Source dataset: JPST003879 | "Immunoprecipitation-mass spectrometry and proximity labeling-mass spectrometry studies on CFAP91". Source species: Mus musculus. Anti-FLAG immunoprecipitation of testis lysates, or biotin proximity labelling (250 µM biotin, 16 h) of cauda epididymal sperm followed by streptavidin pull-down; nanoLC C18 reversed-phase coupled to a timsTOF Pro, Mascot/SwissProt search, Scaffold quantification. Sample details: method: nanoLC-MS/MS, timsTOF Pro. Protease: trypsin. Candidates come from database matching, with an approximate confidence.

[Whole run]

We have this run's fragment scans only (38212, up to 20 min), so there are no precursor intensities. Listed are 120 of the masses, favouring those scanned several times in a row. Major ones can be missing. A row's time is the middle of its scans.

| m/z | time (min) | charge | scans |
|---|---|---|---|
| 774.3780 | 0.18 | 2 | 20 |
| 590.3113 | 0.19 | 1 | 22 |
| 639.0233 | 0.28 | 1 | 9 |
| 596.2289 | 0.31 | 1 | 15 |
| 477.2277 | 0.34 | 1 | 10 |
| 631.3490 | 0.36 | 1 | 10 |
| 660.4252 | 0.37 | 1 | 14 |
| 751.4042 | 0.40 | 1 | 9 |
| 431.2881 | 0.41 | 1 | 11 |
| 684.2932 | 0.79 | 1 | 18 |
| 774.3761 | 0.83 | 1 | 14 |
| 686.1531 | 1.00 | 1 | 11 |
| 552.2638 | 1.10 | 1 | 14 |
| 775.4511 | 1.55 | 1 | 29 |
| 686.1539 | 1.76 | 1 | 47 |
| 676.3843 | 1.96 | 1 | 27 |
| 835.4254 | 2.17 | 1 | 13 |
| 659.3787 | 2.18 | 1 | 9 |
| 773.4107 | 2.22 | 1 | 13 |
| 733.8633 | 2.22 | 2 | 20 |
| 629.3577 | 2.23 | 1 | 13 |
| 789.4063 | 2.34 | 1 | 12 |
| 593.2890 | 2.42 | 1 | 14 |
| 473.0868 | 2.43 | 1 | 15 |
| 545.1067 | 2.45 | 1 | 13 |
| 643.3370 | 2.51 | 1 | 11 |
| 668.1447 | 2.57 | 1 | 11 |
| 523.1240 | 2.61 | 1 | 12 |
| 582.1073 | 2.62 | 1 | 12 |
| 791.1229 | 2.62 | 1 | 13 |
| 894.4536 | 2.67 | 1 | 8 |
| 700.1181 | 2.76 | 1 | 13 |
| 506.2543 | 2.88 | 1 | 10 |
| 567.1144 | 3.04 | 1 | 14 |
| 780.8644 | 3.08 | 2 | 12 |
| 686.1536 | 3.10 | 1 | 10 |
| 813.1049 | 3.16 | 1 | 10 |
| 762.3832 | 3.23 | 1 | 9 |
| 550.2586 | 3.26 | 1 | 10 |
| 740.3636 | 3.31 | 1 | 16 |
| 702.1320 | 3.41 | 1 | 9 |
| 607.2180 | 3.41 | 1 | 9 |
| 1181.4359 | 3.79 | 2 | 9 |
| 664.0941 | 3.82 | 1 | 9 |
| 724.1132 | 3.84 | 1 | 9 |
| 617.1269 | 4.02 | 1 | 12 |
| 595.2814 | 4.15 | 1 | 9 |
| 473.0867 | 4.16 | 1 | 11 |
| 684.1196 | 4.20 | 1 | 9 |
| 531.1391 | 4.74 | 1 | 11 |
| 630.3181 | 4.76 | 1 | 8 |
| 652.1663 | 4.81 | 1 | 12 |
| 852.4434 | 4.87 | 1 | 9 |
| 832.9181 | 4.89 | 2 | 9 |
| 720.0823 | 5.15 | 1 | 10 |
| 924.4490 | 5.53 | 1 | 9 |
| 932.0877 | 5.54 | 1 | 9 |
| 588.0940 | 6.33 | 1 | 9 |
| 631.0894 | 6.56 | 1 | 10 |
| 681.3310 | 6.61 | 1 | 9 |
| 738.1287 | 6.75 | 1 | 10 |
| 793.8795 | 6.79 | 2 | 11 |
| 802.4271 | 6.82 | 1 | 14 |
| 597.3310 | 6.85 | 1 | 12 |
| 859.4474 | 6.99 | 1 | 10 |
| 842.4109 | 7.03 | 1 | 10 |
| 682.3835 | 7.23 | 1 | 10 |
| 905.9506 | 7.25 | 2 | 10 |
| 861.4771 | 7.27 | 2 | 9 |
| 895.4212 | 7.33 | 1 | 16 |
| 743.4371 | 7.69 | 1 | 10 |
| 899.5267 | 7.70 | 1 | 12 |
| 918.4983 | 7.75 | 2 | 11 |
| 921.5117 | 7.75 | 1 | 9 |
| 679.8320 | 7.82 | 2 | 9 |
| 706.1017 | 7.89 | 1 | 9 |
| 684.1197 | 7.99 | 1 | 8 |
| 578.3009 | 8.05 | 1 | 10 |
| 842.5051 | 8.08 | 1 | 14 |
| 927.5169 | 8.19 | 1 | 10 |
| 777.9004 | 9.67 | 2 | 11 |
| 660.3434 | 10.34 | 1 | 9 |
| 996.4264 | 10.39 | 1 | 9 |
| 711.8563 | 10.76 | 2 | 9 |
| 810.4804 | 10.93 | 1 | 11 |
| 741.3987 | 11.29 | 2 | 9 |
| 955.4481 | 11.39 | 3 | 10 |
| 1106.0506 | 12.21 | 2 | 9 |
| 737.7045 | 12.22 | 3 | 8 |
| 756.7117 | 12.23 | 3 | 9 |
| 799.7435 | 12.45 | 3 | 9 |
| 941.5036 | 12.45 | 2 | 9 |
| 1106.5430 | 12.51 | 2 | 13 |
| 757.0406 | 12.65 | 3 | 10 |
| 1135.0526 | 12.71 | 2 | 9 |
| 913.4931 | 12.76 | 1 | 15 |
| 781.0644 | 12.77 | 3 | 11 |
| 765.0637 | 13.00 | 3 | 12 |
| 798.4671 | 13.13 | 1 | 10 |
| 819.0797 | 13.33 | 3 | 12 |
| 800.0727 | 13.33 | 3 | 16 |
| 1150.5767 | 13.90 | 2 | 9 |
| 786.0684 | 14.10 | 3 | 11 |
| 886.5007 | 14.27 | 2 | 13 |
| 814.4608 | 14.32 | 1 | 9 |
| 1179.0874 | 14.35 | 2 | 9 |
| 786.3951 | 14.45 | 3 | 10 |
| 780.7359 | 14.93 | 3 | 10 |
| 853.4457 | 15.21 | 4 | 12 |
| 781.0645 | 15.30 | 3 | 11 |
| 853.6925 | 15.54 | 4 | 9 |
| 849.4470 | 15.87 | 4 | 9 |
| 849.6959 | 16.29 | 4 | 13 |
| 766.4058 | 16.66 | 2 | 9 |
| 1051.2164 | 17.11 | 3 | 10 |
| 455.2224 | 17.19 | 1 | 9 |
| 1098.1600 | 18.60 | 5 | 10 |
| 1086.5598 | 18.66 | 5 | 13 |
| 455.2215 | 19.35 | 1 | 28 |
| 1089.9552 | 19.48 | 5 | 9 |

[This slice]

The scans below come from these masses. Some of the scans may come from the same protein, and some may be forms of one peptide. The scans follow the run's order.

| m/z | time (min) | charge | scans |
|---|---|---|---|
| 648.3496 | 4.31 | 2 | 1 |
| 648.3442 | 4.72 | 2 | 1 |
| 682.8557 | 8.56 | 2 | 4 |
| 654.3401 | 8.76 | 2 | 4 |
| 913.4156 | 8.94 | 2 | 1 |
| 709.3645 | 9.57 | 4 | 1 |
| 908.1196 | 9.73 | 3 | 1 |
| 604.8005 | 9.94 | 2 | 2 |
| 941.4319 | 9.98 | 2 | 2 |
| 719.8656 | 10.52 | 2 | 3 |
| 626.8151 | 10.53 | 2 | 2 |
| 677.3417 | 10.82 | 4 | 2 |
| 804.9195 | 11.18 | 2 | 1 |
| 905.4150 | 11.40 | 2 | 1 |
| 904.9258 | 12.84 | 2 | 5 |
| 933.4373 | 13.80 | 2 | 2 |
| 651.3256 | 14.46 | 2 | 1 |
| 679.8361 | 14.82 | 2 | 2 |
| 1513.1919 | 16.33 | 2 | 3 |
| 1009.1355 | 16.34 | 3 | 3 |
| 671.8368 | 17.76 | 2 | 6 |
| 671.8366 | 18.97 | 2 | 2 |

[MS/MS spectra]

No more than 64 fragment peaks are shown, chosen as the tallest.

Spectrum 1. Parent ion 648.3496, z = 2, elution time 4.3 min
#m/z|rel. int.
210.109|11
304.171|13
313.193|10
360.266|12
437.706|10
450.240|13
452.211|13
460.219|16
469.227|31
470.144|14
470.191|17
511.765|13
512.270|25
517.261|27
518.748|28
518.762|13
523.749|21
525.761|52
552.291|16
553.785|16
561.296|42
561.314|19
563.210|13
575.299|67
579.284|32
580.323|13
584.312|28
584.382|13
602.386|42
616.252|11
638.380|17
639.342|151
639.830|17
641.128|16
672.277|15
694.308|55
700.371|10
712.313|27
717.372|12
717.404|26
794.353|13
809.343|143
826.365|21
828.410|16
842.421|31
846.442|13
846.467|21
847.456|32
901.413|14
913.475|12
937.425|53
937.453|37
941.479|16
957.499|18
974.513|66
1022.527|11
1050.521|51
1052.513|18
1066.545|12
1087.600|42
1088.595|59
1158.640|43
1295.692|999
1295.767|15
Top hit: HALQEDDKLVK
Confidence in the match: high
Could also be: none in contention
From: Cilia- and flagella-associated protein 91 (Cfap91, Q8BRC6)
Interpreted peaks: b4 (450.240) | b8-H2O++ (460.219) | b8++ (469.227) | b9-NH3++ (517.261) | b9++ (525.761) | b10++ (575.299) | b5 (579.284) | y5-H2O (584.382) | y5 (602.386) | prec-H2O++ (639.342) | prec-NH3++ (639.830) | b6 (694.308) | y6 (717.404) | b7 (809.343) | y7 (846.467) | b8 (937.425) | y8-NH3 (957.499) | y8 (974.513) | a9 (1022.527) | b9 (1050.521) | y9 (1087.600) | y10 (1158.640) | prec (1295.692)

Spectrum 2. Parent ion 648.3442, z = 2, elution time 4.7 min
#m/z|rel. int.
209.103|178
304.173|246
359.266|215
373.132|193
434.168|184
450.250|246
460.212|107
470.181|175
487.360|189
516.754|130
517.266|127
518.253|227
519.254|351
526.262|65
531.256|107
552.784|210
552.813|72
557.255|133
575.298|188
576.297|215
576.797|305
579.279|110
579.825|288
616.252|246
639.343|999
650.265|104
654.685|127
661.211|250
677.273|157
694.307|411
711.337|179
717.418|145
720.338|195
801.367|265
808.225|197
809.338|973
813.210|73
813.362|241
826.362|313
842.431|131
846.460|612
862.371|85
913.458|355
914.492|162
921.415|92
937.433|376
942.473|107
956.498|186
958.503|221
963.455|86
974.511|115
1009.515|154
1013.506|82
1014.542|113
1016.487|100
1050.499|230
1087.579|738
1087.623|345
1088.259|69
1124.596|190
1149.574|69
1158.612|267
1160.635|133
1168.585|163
Same precursor as scan 1 and at about the same time. Recurring here: scan 1's b6, b7, b8, b10++, y6, y7, y8 and y9.
Top hit: HALQEDDKLVK
Confidence in the match: high
Could also be: none in contention
From: Cilia- and flagella-associated protein 91 (Cfap91, Q8BRC6)
Interpreted peaks: b2 (209.103) | b3-H2O (304.173) | y3 (359.266) | b4 (450.250) | b8-H2O++ (460.212) | y4 (487.360) | b9-H2O++ (516.754) | b10++ (575.298) | b5 (579.279) | y10++ (579.825) | prec-H2O++ (639.343) | b6 (694.307) | y6 (717.418) | b7 (809.338) | y7 (846.460) | b8 (937.433) | y8-H2O (956.498) | y8 (974.511) | y9 (1087.579) | b10 (1149.574)

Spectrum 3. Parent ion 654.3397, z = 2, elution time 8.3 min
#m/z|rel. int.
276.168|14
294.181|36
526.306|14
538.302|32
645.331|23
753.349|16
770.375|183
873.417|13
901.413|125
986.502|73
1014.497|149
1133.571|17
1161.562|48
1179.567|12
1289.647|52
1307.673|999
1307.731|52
Top hit: RLQQEDMIFK
Confidence in the match: high
Could also be: none in contention
From: Cilia- and flagella-associated protein 91 (Cfap91, Q8BRC6)
Interpreted peaks: y2-H2O (276.168) | y2 (294.181) | b4 (526.306) | y4 (538.302) | prec-H2O++ (645.331) | b6-NH3 (753.349) | b6 (770.375) | a7 (873.417) | b7 (901.413) | a8 (986.502) | b8 (1014.497) | a9 (1133.571) | b9 (1161.562) | prec (1307.673)

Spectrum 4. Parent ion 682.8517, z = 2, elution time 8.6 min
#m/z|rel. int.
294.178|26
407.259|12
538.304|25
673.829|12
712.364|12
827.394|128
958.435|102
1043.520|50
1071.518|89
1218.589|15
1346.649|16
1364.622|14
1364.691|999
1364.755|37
Compared with scan 3, the neutral mass is about 57.02 Da heavier. The peaks in common include that scan's y2 and y4. Shifted by that mass: scan 3's b6 to 827.394, b7 to 958.435, b8 to 1071.518, b9 to 1218.589.
Top hit: (cam)-RLQQEDMIFK
Confidence in the match: low
Could also be: RLQQE(cam)DMIFK, very low
From: Cilia- and flagella-associated protein 91 (Cfap91, Q8BRC6), if the peptide is right
Interpreted peaks (best match): y2 (294.178) | y3 (407.259) | y4 (538.304) | b5 (712.364) | b6 (827.394) | b7 (958.435) | a8 (1043.520) | b8 (1071.518) | b9 (1218.589) | prec (1364.691)

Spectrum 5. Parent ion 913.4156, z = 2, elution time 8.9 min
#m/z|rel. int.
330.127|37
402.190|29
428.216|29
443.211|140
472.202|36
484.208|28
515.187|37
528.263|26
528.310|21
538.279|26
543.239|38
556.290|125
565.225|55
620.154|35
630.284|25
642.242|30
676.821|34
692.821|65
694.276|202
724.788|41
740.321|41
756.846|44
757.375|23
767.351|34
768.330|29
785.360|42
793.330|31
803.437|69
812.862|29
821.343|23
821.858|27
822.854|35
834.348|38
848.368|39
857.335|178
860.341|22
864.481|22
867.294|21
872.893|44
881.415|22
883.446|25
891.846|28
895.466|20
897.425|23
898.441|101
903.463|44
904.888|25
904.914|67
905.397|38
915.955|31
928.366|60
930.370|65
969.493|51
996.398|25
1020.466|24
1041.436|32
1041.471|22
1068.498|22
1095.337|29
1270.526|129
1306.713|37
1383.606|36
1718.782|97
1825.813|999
Top hit: IAEEINN(deam)IAYEM(ox)ENR
Confidence in the match: medium
Could also be: IAEEIN(deam)NIAYEM(ox)ENR, very low
From: Cilia- and flagella-associated protein 91 (Cfap91, Q8BRC6)
Interpreted peaks (best match): int. AEE (330.127) | b4 (443.211) | int. EINN(deam) (472.202) | b5-H2O (538.279) | b5 (556.290) | y4 (565.225) | y5 (694.276) | b7-H2O (767.351) | b7-NH3 (768.330) | b7 (785.360) | y13++ (821.343) | y14-NH3++ (848.368) | y6 (857.335) | b8-NH3 (881.415) | b8 (898.441) | prec-NH3++ (904.914) | y7 (928.366) | b9 (969.493) | y8 (1041.471) | y10 (1270.526) | y11 (1383.606) | prec (1825.813)

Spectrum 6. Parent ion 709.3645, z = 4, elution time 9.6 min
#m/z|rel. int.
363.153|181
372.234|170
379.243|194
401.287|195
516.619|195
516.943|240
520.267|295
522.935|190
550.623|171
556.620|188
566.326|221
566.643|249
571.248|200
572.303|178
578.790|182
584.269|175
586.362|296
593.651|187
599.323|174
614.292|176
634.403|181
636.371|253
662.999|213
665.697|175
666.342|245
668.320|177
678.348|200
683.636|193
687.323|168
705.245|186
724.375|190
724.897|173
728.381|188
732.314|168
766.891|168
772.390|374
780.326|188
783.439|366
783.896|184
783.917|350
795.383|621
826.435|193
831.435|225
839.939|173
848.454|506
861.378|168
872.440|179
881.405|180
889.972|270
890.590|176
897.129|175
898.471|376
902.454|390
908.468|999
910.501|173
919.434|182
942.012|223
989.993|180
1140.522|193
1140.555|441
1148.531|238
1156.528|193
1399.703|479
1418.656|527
Top hit: KHILAAHEIIHSNTETMLEEQVYK
Confidence in the match: fairly high
Could also be: none in contention
From: Cilia- and flagella-associated protein 91 (Cfap91, Q8BRC6)
Interpreted peaks: b3 (379.243) | b16+++ (599.323) | b6 (634.403) | y5 (666.342) | y6 (795.383) | b16++ (898.471) | y7 (908.468) | y9 (1140.555)

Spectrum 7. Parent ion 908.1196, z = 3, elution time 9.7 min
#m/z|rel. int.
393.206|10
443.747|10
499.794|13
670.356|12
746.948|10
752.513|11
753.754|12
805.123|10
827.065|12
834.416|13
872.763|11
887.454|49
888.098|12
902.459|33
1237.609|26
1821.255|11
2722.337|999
Top hit: HILAAHEIIHSNTETM(ox)LEEQVYK
Confidence in the match: low
Could also be: none in contention
From: Cilia- and flagella-associated protein 91 (Cfap91, Q8BRC6), if the peptide is right
Interpreted peaks: b9++ (499.794) | b15++ (834.416) | prec-NH3+++ (902.459) | prec (2722.337)

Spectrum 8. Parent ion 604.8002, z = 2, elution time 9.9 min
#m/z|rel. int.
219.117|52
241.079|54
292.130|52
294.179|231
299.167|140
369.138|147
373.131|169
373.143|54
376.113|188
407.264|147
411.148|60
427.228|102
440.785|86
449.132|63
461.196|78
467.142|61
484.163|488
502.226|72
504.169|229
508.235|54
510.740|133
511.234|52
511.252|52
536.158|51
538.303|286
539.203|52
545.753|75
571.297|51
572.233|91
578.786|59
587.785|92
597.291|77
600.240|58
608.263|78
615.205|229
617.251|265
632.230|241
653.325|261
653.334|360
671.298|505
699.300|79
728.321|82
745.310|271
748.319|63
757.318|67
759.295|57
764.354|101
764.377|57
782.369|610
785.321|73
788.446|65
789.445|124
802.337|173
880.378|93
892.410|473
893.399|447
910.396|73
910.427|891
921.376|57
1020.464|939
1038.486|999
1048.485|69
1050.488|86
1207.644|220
Relative to scan 3, this peptide measures about 99.08 Da lighter. Recurring here: that scan's y2 and y4. Shifted by that mass: scan 3's b4 to 427.228 (b3 here), b6 to 671.298 (b5 here), b7 to 802.337 (b6 here).
Top hit: (cam)-LQQEDMIFK
Confidence in the match: fairly high
Could also be: none in contention
From: Cilia- and flagella-associated protein 91 (Cfap91, Q8BRC6)
Interpreted peaks: y2 (294.179) | b2 (299.167) | int. QED (373.131) | int. EDM (376.113) | y3 (407.264) | b3 (427.228) | y8-H2O++ (510.740) | y8-NH3++ (511.234) | y4 (538.303) | y5 (653.334) | b5 (671.298) | y6-H2O (764.354) | y6 (782.369) | b6 (802.337) | y7-H2O (892.410) | y7-NH3 (893.399) | y7 (910.427) | y8-H2O (1020.464) | y8 (1038.486)

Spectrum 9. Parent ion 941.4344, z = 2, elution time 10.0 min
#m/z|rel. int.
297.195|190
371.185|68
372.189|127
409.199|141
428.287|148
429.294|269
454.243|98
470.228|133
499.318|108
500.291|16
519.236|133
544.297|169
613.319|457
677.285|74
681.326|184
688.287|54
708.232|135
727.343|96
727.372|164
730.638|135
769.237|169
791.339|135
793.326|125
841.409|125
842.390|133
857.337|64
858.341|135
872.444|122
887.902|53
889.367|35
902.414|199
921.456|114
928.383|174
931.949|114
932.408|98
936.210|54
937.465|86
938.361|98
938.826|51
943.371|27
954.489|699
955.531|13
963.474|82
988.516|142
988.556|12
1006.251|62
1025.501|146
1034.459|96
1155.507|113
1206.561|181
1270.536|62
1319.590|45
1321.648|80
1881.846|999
Top hit: (cam)-IAEEINNIAYEM(ox)ENR
Confidence in the match: low
Could also be: none in contention
From: Cilia- and flagella-associated protein 91 (Cfap91, Q8BRC6), if the peptide is right
Interpreted peaks: b5 (613.319) | b6 (727.372) | b7 (841.409) | y6 (857.337) | y7 (928.383) | b8-NH3 (937.465) | b8 (954.489) | y9 (1155.507)

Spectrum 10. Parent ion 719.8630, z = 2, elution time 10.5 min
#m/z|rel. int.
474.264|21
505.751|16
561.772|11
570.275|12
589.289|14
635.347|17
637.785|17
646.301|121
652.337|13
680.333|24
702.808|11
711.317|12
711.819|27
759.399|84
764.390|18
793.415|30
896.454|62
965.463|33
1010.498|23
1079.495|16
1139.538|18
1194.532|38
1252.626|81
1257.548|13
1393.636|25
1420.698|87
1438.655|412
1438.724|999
Top hit: SVIENHLGDLEGR
Confidence in the match: high
Could also be: none in contention
From: Cilia- and flagella-associated protein 91 (Cfap91, Q8BRC6)
Interpreted peaks: y4 (474.264) | y9++ (505.751) | y10++ (570.275) | y5 (589.289) | a6 (652.337) | b6 (680.333) | y7 (759.399) | b7 (793.415) | y8 (896.454) | b9 (965.463) | y9 (1010.498) | y10 (1139.538) | y11 (1252.626) | prec (1438.724)

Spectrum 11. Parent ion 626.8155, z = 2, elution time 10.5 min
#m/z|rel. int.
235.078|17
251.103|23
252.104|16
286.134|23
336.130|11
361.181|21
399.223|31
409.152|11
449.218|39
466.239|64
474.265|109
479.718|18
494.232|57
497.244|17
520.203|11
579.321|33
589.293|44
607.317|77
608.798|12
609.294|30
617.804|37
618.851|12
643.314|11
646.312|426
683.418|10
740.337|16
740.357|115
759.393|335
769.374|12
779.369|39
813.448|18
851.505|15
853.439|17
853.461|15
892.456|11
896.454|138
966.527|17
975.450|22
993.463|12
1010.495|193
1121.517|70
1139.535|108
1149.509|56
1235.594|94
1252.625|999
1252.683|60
Compared with scan 10, this peptide measures about 186.10 Da lighter. The peaks in common include that scan's y4, y5, y7, y8, y9 and y10. Shifted by that mass: scan 10's b6 to 494.232 (b4 here), b7 to 607.317 (b5 here), b9 to 779.369 (b7 here).
Top hit: IENHLGDLEGR
Confidence in the match: high
Could also be: none in contention
From: Cilia- and flagella-associated protein 91 (Cfap91, Q8BRC6)
Interpreted peaks: y3 (361.181) | int. LGDL (399.223) | a4 (466.239) | y4 (474.265) | b4 (494.232) | y9-NH3++ (497.244) | a5 (579.321) | y5 (589.293) | b5 (607.317) | prec-H2O++ (617.804) | y6 (646.312) | y7 (759.393) | b7 (779.369) | b8 (892.456) | y8 (896.454) | y9-NH3 (993.463) | y9 (1010.495) | y10-H2O (1121.517) | y10 (1139.535) | prec (1252.625)

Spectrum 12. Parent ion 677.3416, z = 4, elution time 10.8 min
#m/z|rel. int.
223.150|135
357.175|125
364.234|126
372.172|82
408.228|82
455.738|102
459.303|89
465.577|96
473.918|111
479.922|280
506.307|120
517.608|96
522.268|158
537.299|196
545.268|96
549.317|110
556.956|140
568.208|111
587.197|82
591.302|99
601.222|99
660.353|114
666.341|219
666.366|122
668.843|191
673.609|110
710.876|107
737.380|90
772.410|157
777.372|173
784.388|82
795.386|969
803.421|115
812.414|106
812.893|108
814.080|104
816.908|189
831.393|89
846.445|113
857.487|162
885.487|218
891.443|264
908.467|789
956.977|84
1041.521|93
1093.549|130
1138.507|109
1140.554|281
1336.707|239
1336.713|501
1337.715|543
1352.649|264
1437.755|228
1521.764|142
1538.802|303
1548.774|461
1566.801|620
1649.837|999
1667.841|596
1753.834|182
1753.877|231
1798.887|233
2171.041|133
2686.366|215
Compared with scan 6, the neutral mass is about 128.09 Da lighter. Recurring here: scan 6's y5, y6, y7 and y9. Shifted by that mass: that scan's b6 to 506.307 (b5 here).
Top hit: HILAAHEIIHSNTETMLEEQVYK
Confidence in the match: high
Could also be: none in contention
From: Cilia- and flagella-associated protein 91 (Cfap91, Q8BRC6)
Interpreted peaks: int. EQV (357.175) | b3 (364.234) | b11+++ (408.228) | b13+++ (479.922) | b5 (506.307) | y4 (537.299) | b12-NH3++ (660.353) | y5 (666.341) | b13-NH3++ (710.876) | b7 (772.410) | y6-H2O (777.372) | y6 (795.386) | b8 (885.487) | y7-NH3 (891.443) | y7 (908.467) | y9 (1140.554) | b12 (1336.713) | b12 isotope (1337.715) | y11-H2O (1352.649) | b13 (1437.755) | a14 (1538.802) | b14-H2O (1548.774) | b14 (1566.801) | b15-H2O (1649.837) | b15 (1667.841) | b16 (1798.887)

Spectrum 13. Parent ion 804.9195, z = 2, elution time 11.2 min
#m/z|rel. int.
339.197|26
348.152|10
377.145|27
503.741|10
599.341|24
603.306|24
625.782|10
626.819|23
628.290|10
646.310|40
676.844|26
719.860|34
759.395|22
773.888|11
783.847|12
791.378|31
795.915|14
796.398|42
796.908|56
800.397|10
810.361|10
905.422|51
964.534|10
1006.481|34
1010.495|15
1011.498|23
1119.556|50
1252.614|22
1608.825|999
Top hit: (cam)-LSVIENHLGDLEGR
Confidence in the match: low
Could also be: none in contention
From: Cilia- and flagella-associated protein 91 (Cfap91, Q8BRC6), if the peptide is right
Interpreted peaks: b3-H2O (339.197) | b5 (599.341) | y11++ (626.819) | y6-H2O (628.290) | y6 (646.310) | y13++ (719.860) | y7 (759.395) | prec-H2O++ (795.915) | prec-NH3++ (796.398) | y9 (1010.495) | y11 (1252.614) | prec (1608.825)

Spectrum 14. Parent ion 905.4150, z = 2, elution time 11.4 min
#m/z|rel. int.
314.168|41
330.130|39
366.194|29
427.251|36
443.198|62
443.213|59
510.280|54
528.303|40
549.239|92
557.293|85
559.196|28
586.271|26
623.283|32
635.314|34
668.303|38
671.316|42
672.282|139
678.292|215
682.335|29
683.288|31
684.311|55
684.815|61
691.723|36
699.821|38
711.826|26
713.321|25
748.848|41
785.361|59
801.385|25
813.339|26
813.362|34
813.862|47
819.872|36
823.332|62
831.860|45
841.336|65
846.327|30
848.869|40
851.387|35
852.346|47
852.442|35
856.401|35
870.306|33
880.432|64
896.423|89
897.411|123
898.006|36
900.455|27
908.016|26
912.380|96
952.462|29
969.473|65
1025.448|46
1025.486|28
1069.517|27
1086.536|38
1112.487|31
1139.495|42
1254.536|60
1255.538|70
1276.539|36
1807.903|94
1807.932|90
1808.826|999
Top hit: IAEEIN(deam)NIAYEMENR
Confidence in the match: high
Could also be: none in contention
From: Cilia- and flagella-associated protein 91 (Cfap91, Q8BRC6)
Interpreted peaks: b3 (314.168) | int. AEE (330.130) | b4 (443.213) | y4 (549.239) | b6 (671.316) | y5 (678.292) | y11++ (684.311) | y11++ isotope (684.815) | y12++ (748.848) | b7 (785.361) | y13++ (813.362) | y13++ isotope (813.862) | y6-H2O (823.332) | y6 (841.336) | y14++ (848.869) | b8-H2O (880.432) | prec-H2O++ (896.423) | y7 (912.380) | b9-NH3 (952.462) | b9 (969.473) | y8 (1025.486) | y9 (1139.495) | y10 (1254.536) | y10 isotope (1255.538)

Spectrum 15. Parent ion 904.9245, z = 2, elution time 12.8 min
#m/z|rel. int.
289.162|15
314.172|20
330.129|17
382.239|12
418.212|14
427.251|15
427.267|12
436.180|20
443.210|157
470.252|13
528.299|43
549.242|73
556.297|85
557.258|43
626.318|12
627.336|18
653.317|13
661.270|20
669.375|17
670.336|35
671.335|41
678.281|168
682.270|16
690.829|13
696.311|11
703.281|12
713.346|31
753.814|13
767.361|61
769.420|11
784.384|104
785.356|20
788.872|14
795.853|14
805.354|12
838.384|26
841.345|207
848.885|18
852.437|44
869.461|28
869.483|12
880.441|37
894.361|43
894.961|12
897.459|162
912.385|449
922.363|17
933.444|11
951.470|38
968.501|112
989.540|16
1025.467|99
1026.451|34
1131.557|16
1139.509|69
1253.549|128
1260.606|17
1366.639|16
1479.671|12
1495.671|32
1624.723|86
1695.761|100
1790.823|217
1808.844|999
Against scan 14, the neutral mass is about 0.98 Da lighter. The peaks in common include that scan's b3, b4, y4, y5, y6, y7, y8 and y9. Moved by the same mass: scan 14's b6 to 670.336, b7 to 784.384, b9 to 968.501, y10 to 1253.549.
Top hit: IAEEINNIAYEMENR
Confidence in the match: high
Could also be: none in contention
From: Cilia- and flagella-associated protein 91 (Cfap91, Q8BRC6)
Interpreted peaks: y2 (289.162) | b3 (314.172) | int. AEE (330.129) | b4 (443.210) | a5 (528.299) | y4 (549.242) | b5 (556.297) | b6-NH3 (653.317) | b6 (670.336) | y5 (678.281) | b7-NH3 (767.361) | b7 (784.384) | y6 (841.345) | b8-NH3 (880.441) | y7-H2O (894.361) | b8 (897.459) | y7 (912.385) | b9-NH3 (951.470) | b9 (968.501) | y8 (1025.467) | b10 (1131.557) | y9 (1139.509) | y10 (1253.549) | b11 (1260.606) | y11 (1366.639) | y12 (1495.671) | y13 (1624.723) | y14 (1695.761) | prec (1808.844)

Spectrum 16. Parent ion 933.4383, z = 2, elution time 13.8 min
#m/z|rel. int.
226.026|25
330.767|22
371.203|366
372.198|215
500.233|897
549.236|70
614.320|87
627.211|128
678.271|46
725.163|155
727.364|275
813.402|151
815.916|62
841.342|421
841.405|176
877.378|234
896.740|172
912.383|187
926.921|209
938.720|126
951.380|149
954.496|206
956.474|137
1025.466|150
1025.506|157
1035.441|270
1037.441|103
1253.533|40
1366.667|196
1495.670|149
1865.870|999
Relative to scan 15, the neutral mass is about 57.03 Da heavier. Recurring here: that scan's y4, y5, y6, y7, y8, y10, y11 and y12. Moved by the same mass: that scan's b4 to 500.233, b6 to 727.364, b7 to 841.405, b8 to 954.496, b9 to 1025.506.
Top hit: (cam)-IAEEINNIAYEMENR
Confidence in the match: medium
Could also be: none in contention
From: Cilia- and flagella-associated protein 91 (Cfap91, Q8BRC6), if the peptide is right
Interpreted peaks: b4 (500.233) | y4 (549.236) | y5 (678.271) | b6 (727.364) | a7 (813.402) | y6 (841.342) | b7 (841.405) | y7 (912.383) | b8 (954.496) | y8 (1025.466) | b9 (1025.506) | y10 (1253.533) | y11 (1366.667) | y12 (1495.670) | prec (1865.870)

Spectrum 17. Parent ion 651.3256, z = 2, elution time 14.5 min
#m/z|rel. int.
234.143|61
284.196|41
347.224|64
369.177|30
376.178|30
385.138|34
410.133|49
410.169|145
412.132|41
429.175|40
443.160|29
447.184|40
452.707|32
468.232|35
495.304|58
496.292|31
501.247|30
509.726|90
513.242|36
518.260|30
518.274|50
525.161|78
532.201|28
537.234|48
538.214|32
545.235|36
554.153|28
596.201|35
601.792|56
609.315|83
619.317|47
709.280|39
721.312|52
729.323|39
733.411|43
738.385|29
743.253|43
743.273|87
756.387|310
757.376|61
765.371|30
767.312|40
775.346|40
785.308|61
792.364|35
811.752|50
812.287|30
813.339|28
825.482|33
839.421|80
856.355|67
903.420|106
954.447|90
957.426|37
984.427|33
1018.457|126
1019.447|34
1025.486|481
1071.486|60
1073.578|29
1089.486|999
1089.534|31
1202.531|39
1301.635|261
Top hit: VLADM(ox)FDFLSK
Confidence in the match: high
Could also be: none in contention
From: Cilia- and flagella-associated protein 91 (Cfap91, Q8BRC6)
Interpreted peaks: y2 (234.143) | b3 (284.196) | y3 (347.224) | int. DM(ox)F (410.133) | int. FDF (410.169) | int. LADM(ox) (447.184) | y8++ (509.726) | int. DM(ox)FD (525.161) | y9++ (545.235) | y10++ (601.792) | y5 (609.315) | y6-H2O (738.385) | y6 (756.387) | y7-CH4SO (839.421) | y7 (903.420) | y8-CH4SO (954.447) | y8 (1018.457) | y9-CH4SO (1025.486) | y9-H2O (1071.486) | y9 (1089.486) | prec (1301.635)

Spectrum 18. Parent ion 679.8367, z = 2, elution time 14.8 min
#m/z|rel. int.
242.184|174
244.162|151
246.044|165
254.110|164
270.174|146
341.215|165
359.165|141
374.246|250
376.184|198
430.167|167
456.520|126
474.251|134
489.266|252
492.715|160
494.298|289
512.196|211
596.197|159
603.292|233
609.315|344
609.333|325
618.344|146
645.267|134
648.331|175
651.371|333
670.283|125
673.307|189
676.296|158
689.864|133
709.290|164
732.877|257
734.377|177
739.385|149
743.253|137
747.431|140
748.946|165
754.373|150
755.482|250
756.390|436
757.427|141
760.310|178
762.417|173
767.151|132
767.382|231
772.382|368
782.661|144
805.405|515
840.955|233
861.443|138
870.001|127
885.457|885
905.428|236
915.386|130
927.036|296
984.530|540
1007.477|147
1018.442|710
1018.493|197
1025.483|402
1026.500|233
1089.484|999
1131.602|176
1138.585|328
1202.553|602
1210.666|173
Compared with scan 17, this peptide measures about 57.02 Da heavier. Recurring here: scan 17's y6, y8 and y9. Moved by the same mass: that scan's b3 to 341.215.
Top hit: (cam)-VLADM(ox)FDFLSK
Confidence in the match: fairly high
Could also be: none in contention
From: Cilia- and flagella-associated protein 91 (Cfap91, Q8BRC6)
Interpreted peaks: a2 (242.184) | b3 (341.215) | int. DFL (376.184) | y4 (494.298) | b5 (603.292) | y5 (609.333) | y6 (756.390) | y8 (1018.442) | y9-CH4SO (1025.483) | y9 (1089.484) | y10 (1202.553)

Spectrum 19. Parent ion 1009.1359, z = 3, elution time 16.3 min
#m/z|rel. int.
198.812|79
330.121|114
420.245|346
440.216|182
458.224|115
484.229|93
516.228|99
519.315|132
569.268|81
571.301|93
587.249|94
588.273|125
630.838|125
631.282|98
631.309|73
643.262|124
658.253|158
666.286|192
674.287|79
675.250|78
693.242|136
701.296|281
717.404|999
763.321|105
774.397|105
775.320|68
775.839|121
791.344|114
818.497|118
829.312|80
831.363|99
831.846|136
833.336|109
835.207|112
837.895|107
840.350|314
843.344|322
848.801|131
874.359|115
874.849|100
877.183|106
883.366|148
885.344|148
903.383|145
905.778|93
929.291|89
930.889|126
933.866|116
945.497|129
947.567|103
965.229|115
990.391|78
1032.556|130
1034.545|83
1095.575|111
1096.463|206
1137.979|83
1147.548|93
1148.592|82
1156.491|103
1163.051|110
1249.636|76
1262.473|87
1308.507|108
Top hit: ELQSEDFELEEEAESLDSEVPTVSVSK
Confidence in the match: fairly high
Could also be: none in contention
From: Cilia- and flagella-associated protein 91 (Cfap91, Q8BRC6)
Interpreted peaks: y4 (420.245) | b4-H2O (440.216) | b4 (458.224) | y5 (519.315) | y12++ (630.838) | y15++ (774.397) | y10 (1032.556)

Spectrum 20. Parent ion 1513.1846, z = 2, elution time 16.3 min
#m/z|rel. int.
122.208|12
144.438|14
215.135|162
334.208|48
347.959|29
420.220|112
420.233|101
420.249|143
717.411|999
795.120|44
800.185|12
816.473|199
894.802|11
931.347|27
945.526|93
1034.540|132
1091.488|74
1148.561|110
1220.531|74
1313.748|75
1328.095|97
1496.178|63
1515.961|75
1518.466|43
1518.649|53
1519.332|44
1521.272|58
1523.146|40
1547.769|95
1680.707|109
Top hit: ELQSEDFELEEEAESLDSEVPTVSVSK
Confidence in the match: fairly high
Could also be: none in contention
From: Cilia- and flagella-associated protein 91 (Cfap91, Q8BRC6)
Interpreted peaks: a2 (215.135) | y4 (420.249) | y7 (717.411) | y8 (816.473) | y9 (945.526) | b9 (1091.488) | b10 (1220.531) | y24++ (1328.095) | y15 (1547.769)

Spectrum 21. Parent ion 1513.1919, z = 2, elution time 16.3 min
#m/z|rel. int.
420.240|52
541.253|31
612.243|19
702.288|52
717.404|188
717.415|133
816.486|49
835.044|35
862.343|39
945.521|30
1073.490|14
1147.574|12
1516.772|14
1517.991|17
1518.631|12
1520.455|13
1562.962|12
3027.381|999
Same precursor as scan 20 and at about the same time. The peaks in common include scan 20's y4, y7, y8 and y9.
Top hit: ELQSEDFELEEEAESLDSEVPTVSVSK
Confidence in the match: low
Could also be: none in contention
From: Cilia- and flagella-associated protein 91 (Cfap91, Q8BRC6), if the peptide is right
Interpreted peaks: y4 (420.240) | b6 (702.288) | y7 (717.415) | y8 (816.486) | y9 (945.521) | b9-H2O (1073.490) | y11 (1147.574)

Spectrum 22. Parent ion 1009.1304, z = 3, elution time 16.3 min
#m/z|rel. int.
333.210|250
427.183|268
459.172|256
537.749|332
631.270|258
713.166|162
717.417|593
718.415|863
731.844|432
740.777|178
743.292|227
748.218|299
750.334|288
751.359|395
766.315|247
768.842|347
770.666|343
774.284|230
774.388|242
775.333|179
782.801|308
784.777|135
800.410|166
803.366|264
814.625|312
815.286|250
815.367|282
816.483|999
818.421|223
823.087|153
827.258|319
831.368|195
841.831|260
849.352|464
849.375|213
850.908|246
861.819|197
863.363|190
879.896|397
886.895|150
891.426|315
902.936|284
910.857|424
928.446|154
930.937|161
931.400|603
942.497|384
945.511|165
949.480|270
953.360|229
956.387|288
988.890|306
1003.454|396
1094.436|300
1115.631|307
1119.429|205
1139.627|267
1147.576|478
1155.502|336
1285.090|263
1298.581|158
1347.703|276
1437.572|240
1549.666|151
Same neutral mass as scan 20, at another charge and at about the same time. The peaks in common include that scan's y7, y8 and y9.
Top hit: ELQSEDFELEEEAESLDSEVPTVSVSK
Confidence in the match: fairly high
Could also be: none in contention
From: Cilia- and flagella-associated protein 91 (Cfap91, Q8BRC6)
Interpreted peaks: y3 (333.210) | int. EEEA (459.172) | y7 (717.417) | y15++ (774.388) | y8 (816.483) | b7-H2O (831.368) | b7 (849.352) | y9 (945.511) | prec-NH3+++ (1003.454) | y11 (1147.576) | y13 (1347.703) | b13 (1549.666)

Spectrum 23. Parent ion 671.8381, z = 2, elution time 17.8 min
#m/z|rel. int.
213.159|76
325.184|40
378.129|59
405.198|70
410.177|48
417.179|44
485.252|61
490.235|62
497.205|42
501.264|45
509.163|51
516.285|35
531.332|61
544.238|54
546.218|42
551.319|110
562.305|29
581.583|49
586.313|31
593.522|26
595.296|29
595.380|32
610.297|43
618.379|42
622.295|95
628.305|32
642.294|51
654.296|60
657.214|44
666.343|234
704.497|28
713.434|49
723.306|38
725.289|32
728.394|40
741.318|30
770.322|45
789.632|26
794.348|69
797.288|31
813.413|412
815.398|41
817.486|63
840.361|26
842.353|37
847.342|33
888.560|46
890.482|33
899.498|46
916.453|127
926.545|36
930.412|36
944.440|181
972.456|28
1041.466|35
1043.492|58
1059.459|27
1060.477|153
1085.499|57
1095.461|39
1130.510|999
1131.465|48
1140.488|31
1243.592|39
Top hit: VLADMFD(cam)FLSK
Confidence in the match: very low
Could also be: VLADMFDFLSK(cam), very low
From: Cilia- and flagella-associated protein 91 (Cfap91, Q8BRC6), if the peptide is right
Interpreted peaks (best match): b2 (213.159) | y10++ (622.295) | y5 (666.343) | y6 (813.413) | y7 (944.440) | y8-H2O (1041.466) | y8 (1059.459) | y9 (1130.510) | y10 (1243.592)

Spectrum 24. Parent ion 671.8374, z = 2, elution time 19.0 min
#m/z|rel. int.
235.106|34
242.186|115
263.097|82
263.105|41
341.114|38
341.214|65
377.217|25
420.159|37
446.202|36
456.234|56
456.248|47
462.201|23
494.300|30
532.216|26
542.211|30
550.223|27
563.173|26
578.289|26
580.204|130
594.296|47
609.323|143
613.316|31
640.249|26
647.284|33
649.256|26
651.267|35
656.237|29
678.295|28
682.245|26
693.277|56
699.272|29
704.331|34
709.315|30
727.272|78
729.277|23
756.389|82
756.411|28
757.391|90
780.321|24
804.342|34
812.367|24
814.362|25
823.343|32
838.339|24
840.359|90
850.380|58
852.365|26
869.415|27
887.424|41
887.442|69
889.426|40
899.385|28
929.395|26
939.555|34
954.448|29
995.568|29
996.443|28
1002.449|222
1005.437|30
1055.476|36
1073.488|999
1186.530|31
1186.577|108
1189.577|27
Relative to scan 18, this peptide measures about 16.00 Da lighter. The peaks in common include scan 18's b3, y4, y5 and y6. Moved by the same mass: scan 18's y8 to 1002.449, y9 to 1073.488, y10 to 1186.577.
Top hit: (cam)-VLADMFDFLSK
Confidence in the match: fairly high
Could also be: none in contention
From: Cilia- and flagella-associated protein 91 (Cfap91, Q8BRC6)
Interpreted peaks: a2 (242.186) | b3 (341.214) | b4 (456.248) | y4 (494.300) | y5 (609.323) | y6 (756.389) | y7-H2O (869.415) | y7 (887.442) | b8 (996.443) | y8 (1002.449) | y9-H2O (1055.476) | y9 (1073.488) | y10 (1186.577)

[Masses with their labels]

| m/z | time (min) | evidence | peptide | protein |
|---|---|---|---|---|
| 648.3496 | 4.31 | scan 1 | HALQEDDKLVK | Cfap91 |
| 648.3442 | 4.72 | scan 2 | HALQEDDKLVK | Cfap91 |
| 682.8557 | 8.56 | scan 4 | (cam)-RLQQEDMIFK (uncertain) | Cfap91, if the peptide is right |
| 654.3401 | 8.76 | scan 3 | RLQQEDMIFK | Cfap91 |
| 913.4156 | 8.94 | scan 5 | IAEEINN(deam)IAYEM(ox)ENR (site uncertain) | Cfap91 |
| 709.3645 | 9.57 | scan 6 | KHILAAHEIIHSNTETMLEEQVYK | Cfap91 |
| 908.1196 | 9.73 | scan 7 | HILAAHEIIHSNTETM(ox)LEEQVYK (uncertain) | Cfap91, if the peptide is right |
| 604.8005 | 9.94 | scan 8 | (cam)-LQQEDMIFK | Cfap91 |
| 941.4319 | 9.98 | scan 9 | (cam)-IAEEINNIAYEM(ox)ENR (only a guess) | Cfap91, if the peptide is right |
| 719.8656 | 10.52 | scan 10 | SVIENHLGDLEGR | Cfap91 |
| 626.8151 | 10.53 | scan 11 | IENHLGDLEGR | Cfap91 |
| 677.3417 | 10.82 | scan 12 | HILAAHEIIHSNTETMLEEQVYK | Cfap91 |
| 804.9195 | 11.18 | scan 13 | (cam)-LSVIENHLGDLEGR (only a guess) | Cfap91, if the peptide is right |
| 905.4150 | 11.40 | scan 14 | IAEEIN(deam)NIAYEMENR | Cfap91 |
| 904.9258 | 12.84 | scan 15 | IAEEINNIAYEMENR | Cfap91 |
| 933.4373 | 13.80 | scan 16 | (cam)-IAEEINNIAYEMENR (uncertain) | Cfap91, if the peptide is right |
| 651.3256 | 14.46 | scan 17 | VLADM(ox)FDFLSK | Cfap91 |
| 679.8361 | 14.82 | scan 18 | (cam)-VLADM(ox)FDFLSK | Cfap91 |
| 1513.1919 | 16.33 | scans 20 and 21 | ELQSEDFELEEEAESLDSEVPTVSVSK | Cfap91 |
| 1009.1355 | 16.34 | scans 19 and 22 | ELQSEDFELEEEAESLDSEVPTVSVSK | Cfap91 |
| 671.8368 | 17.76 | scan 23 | VLADMFD(cam)FLSK (only a guess) | Cfap91, if the peptide is right |
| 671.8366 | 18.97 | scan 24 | (cam)-VLADMFDFLSK | Cfap91 |

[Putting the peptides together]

- Scans 1, 2, 3, 5, 6, 8, 10, 11, 12, 14, 15, 17, 18, 19, 20, 22 and 24: 10 peptides of Cilia- and flagella-associated protein 91 (Cfap91, Q8BRC6). These scans cover residues 529-539, 561-584, 623-632, 669-683 and 720-770 of its 783 residues. Scans 4, 7, 9, 13, 16, 21 and 23 may belong here too.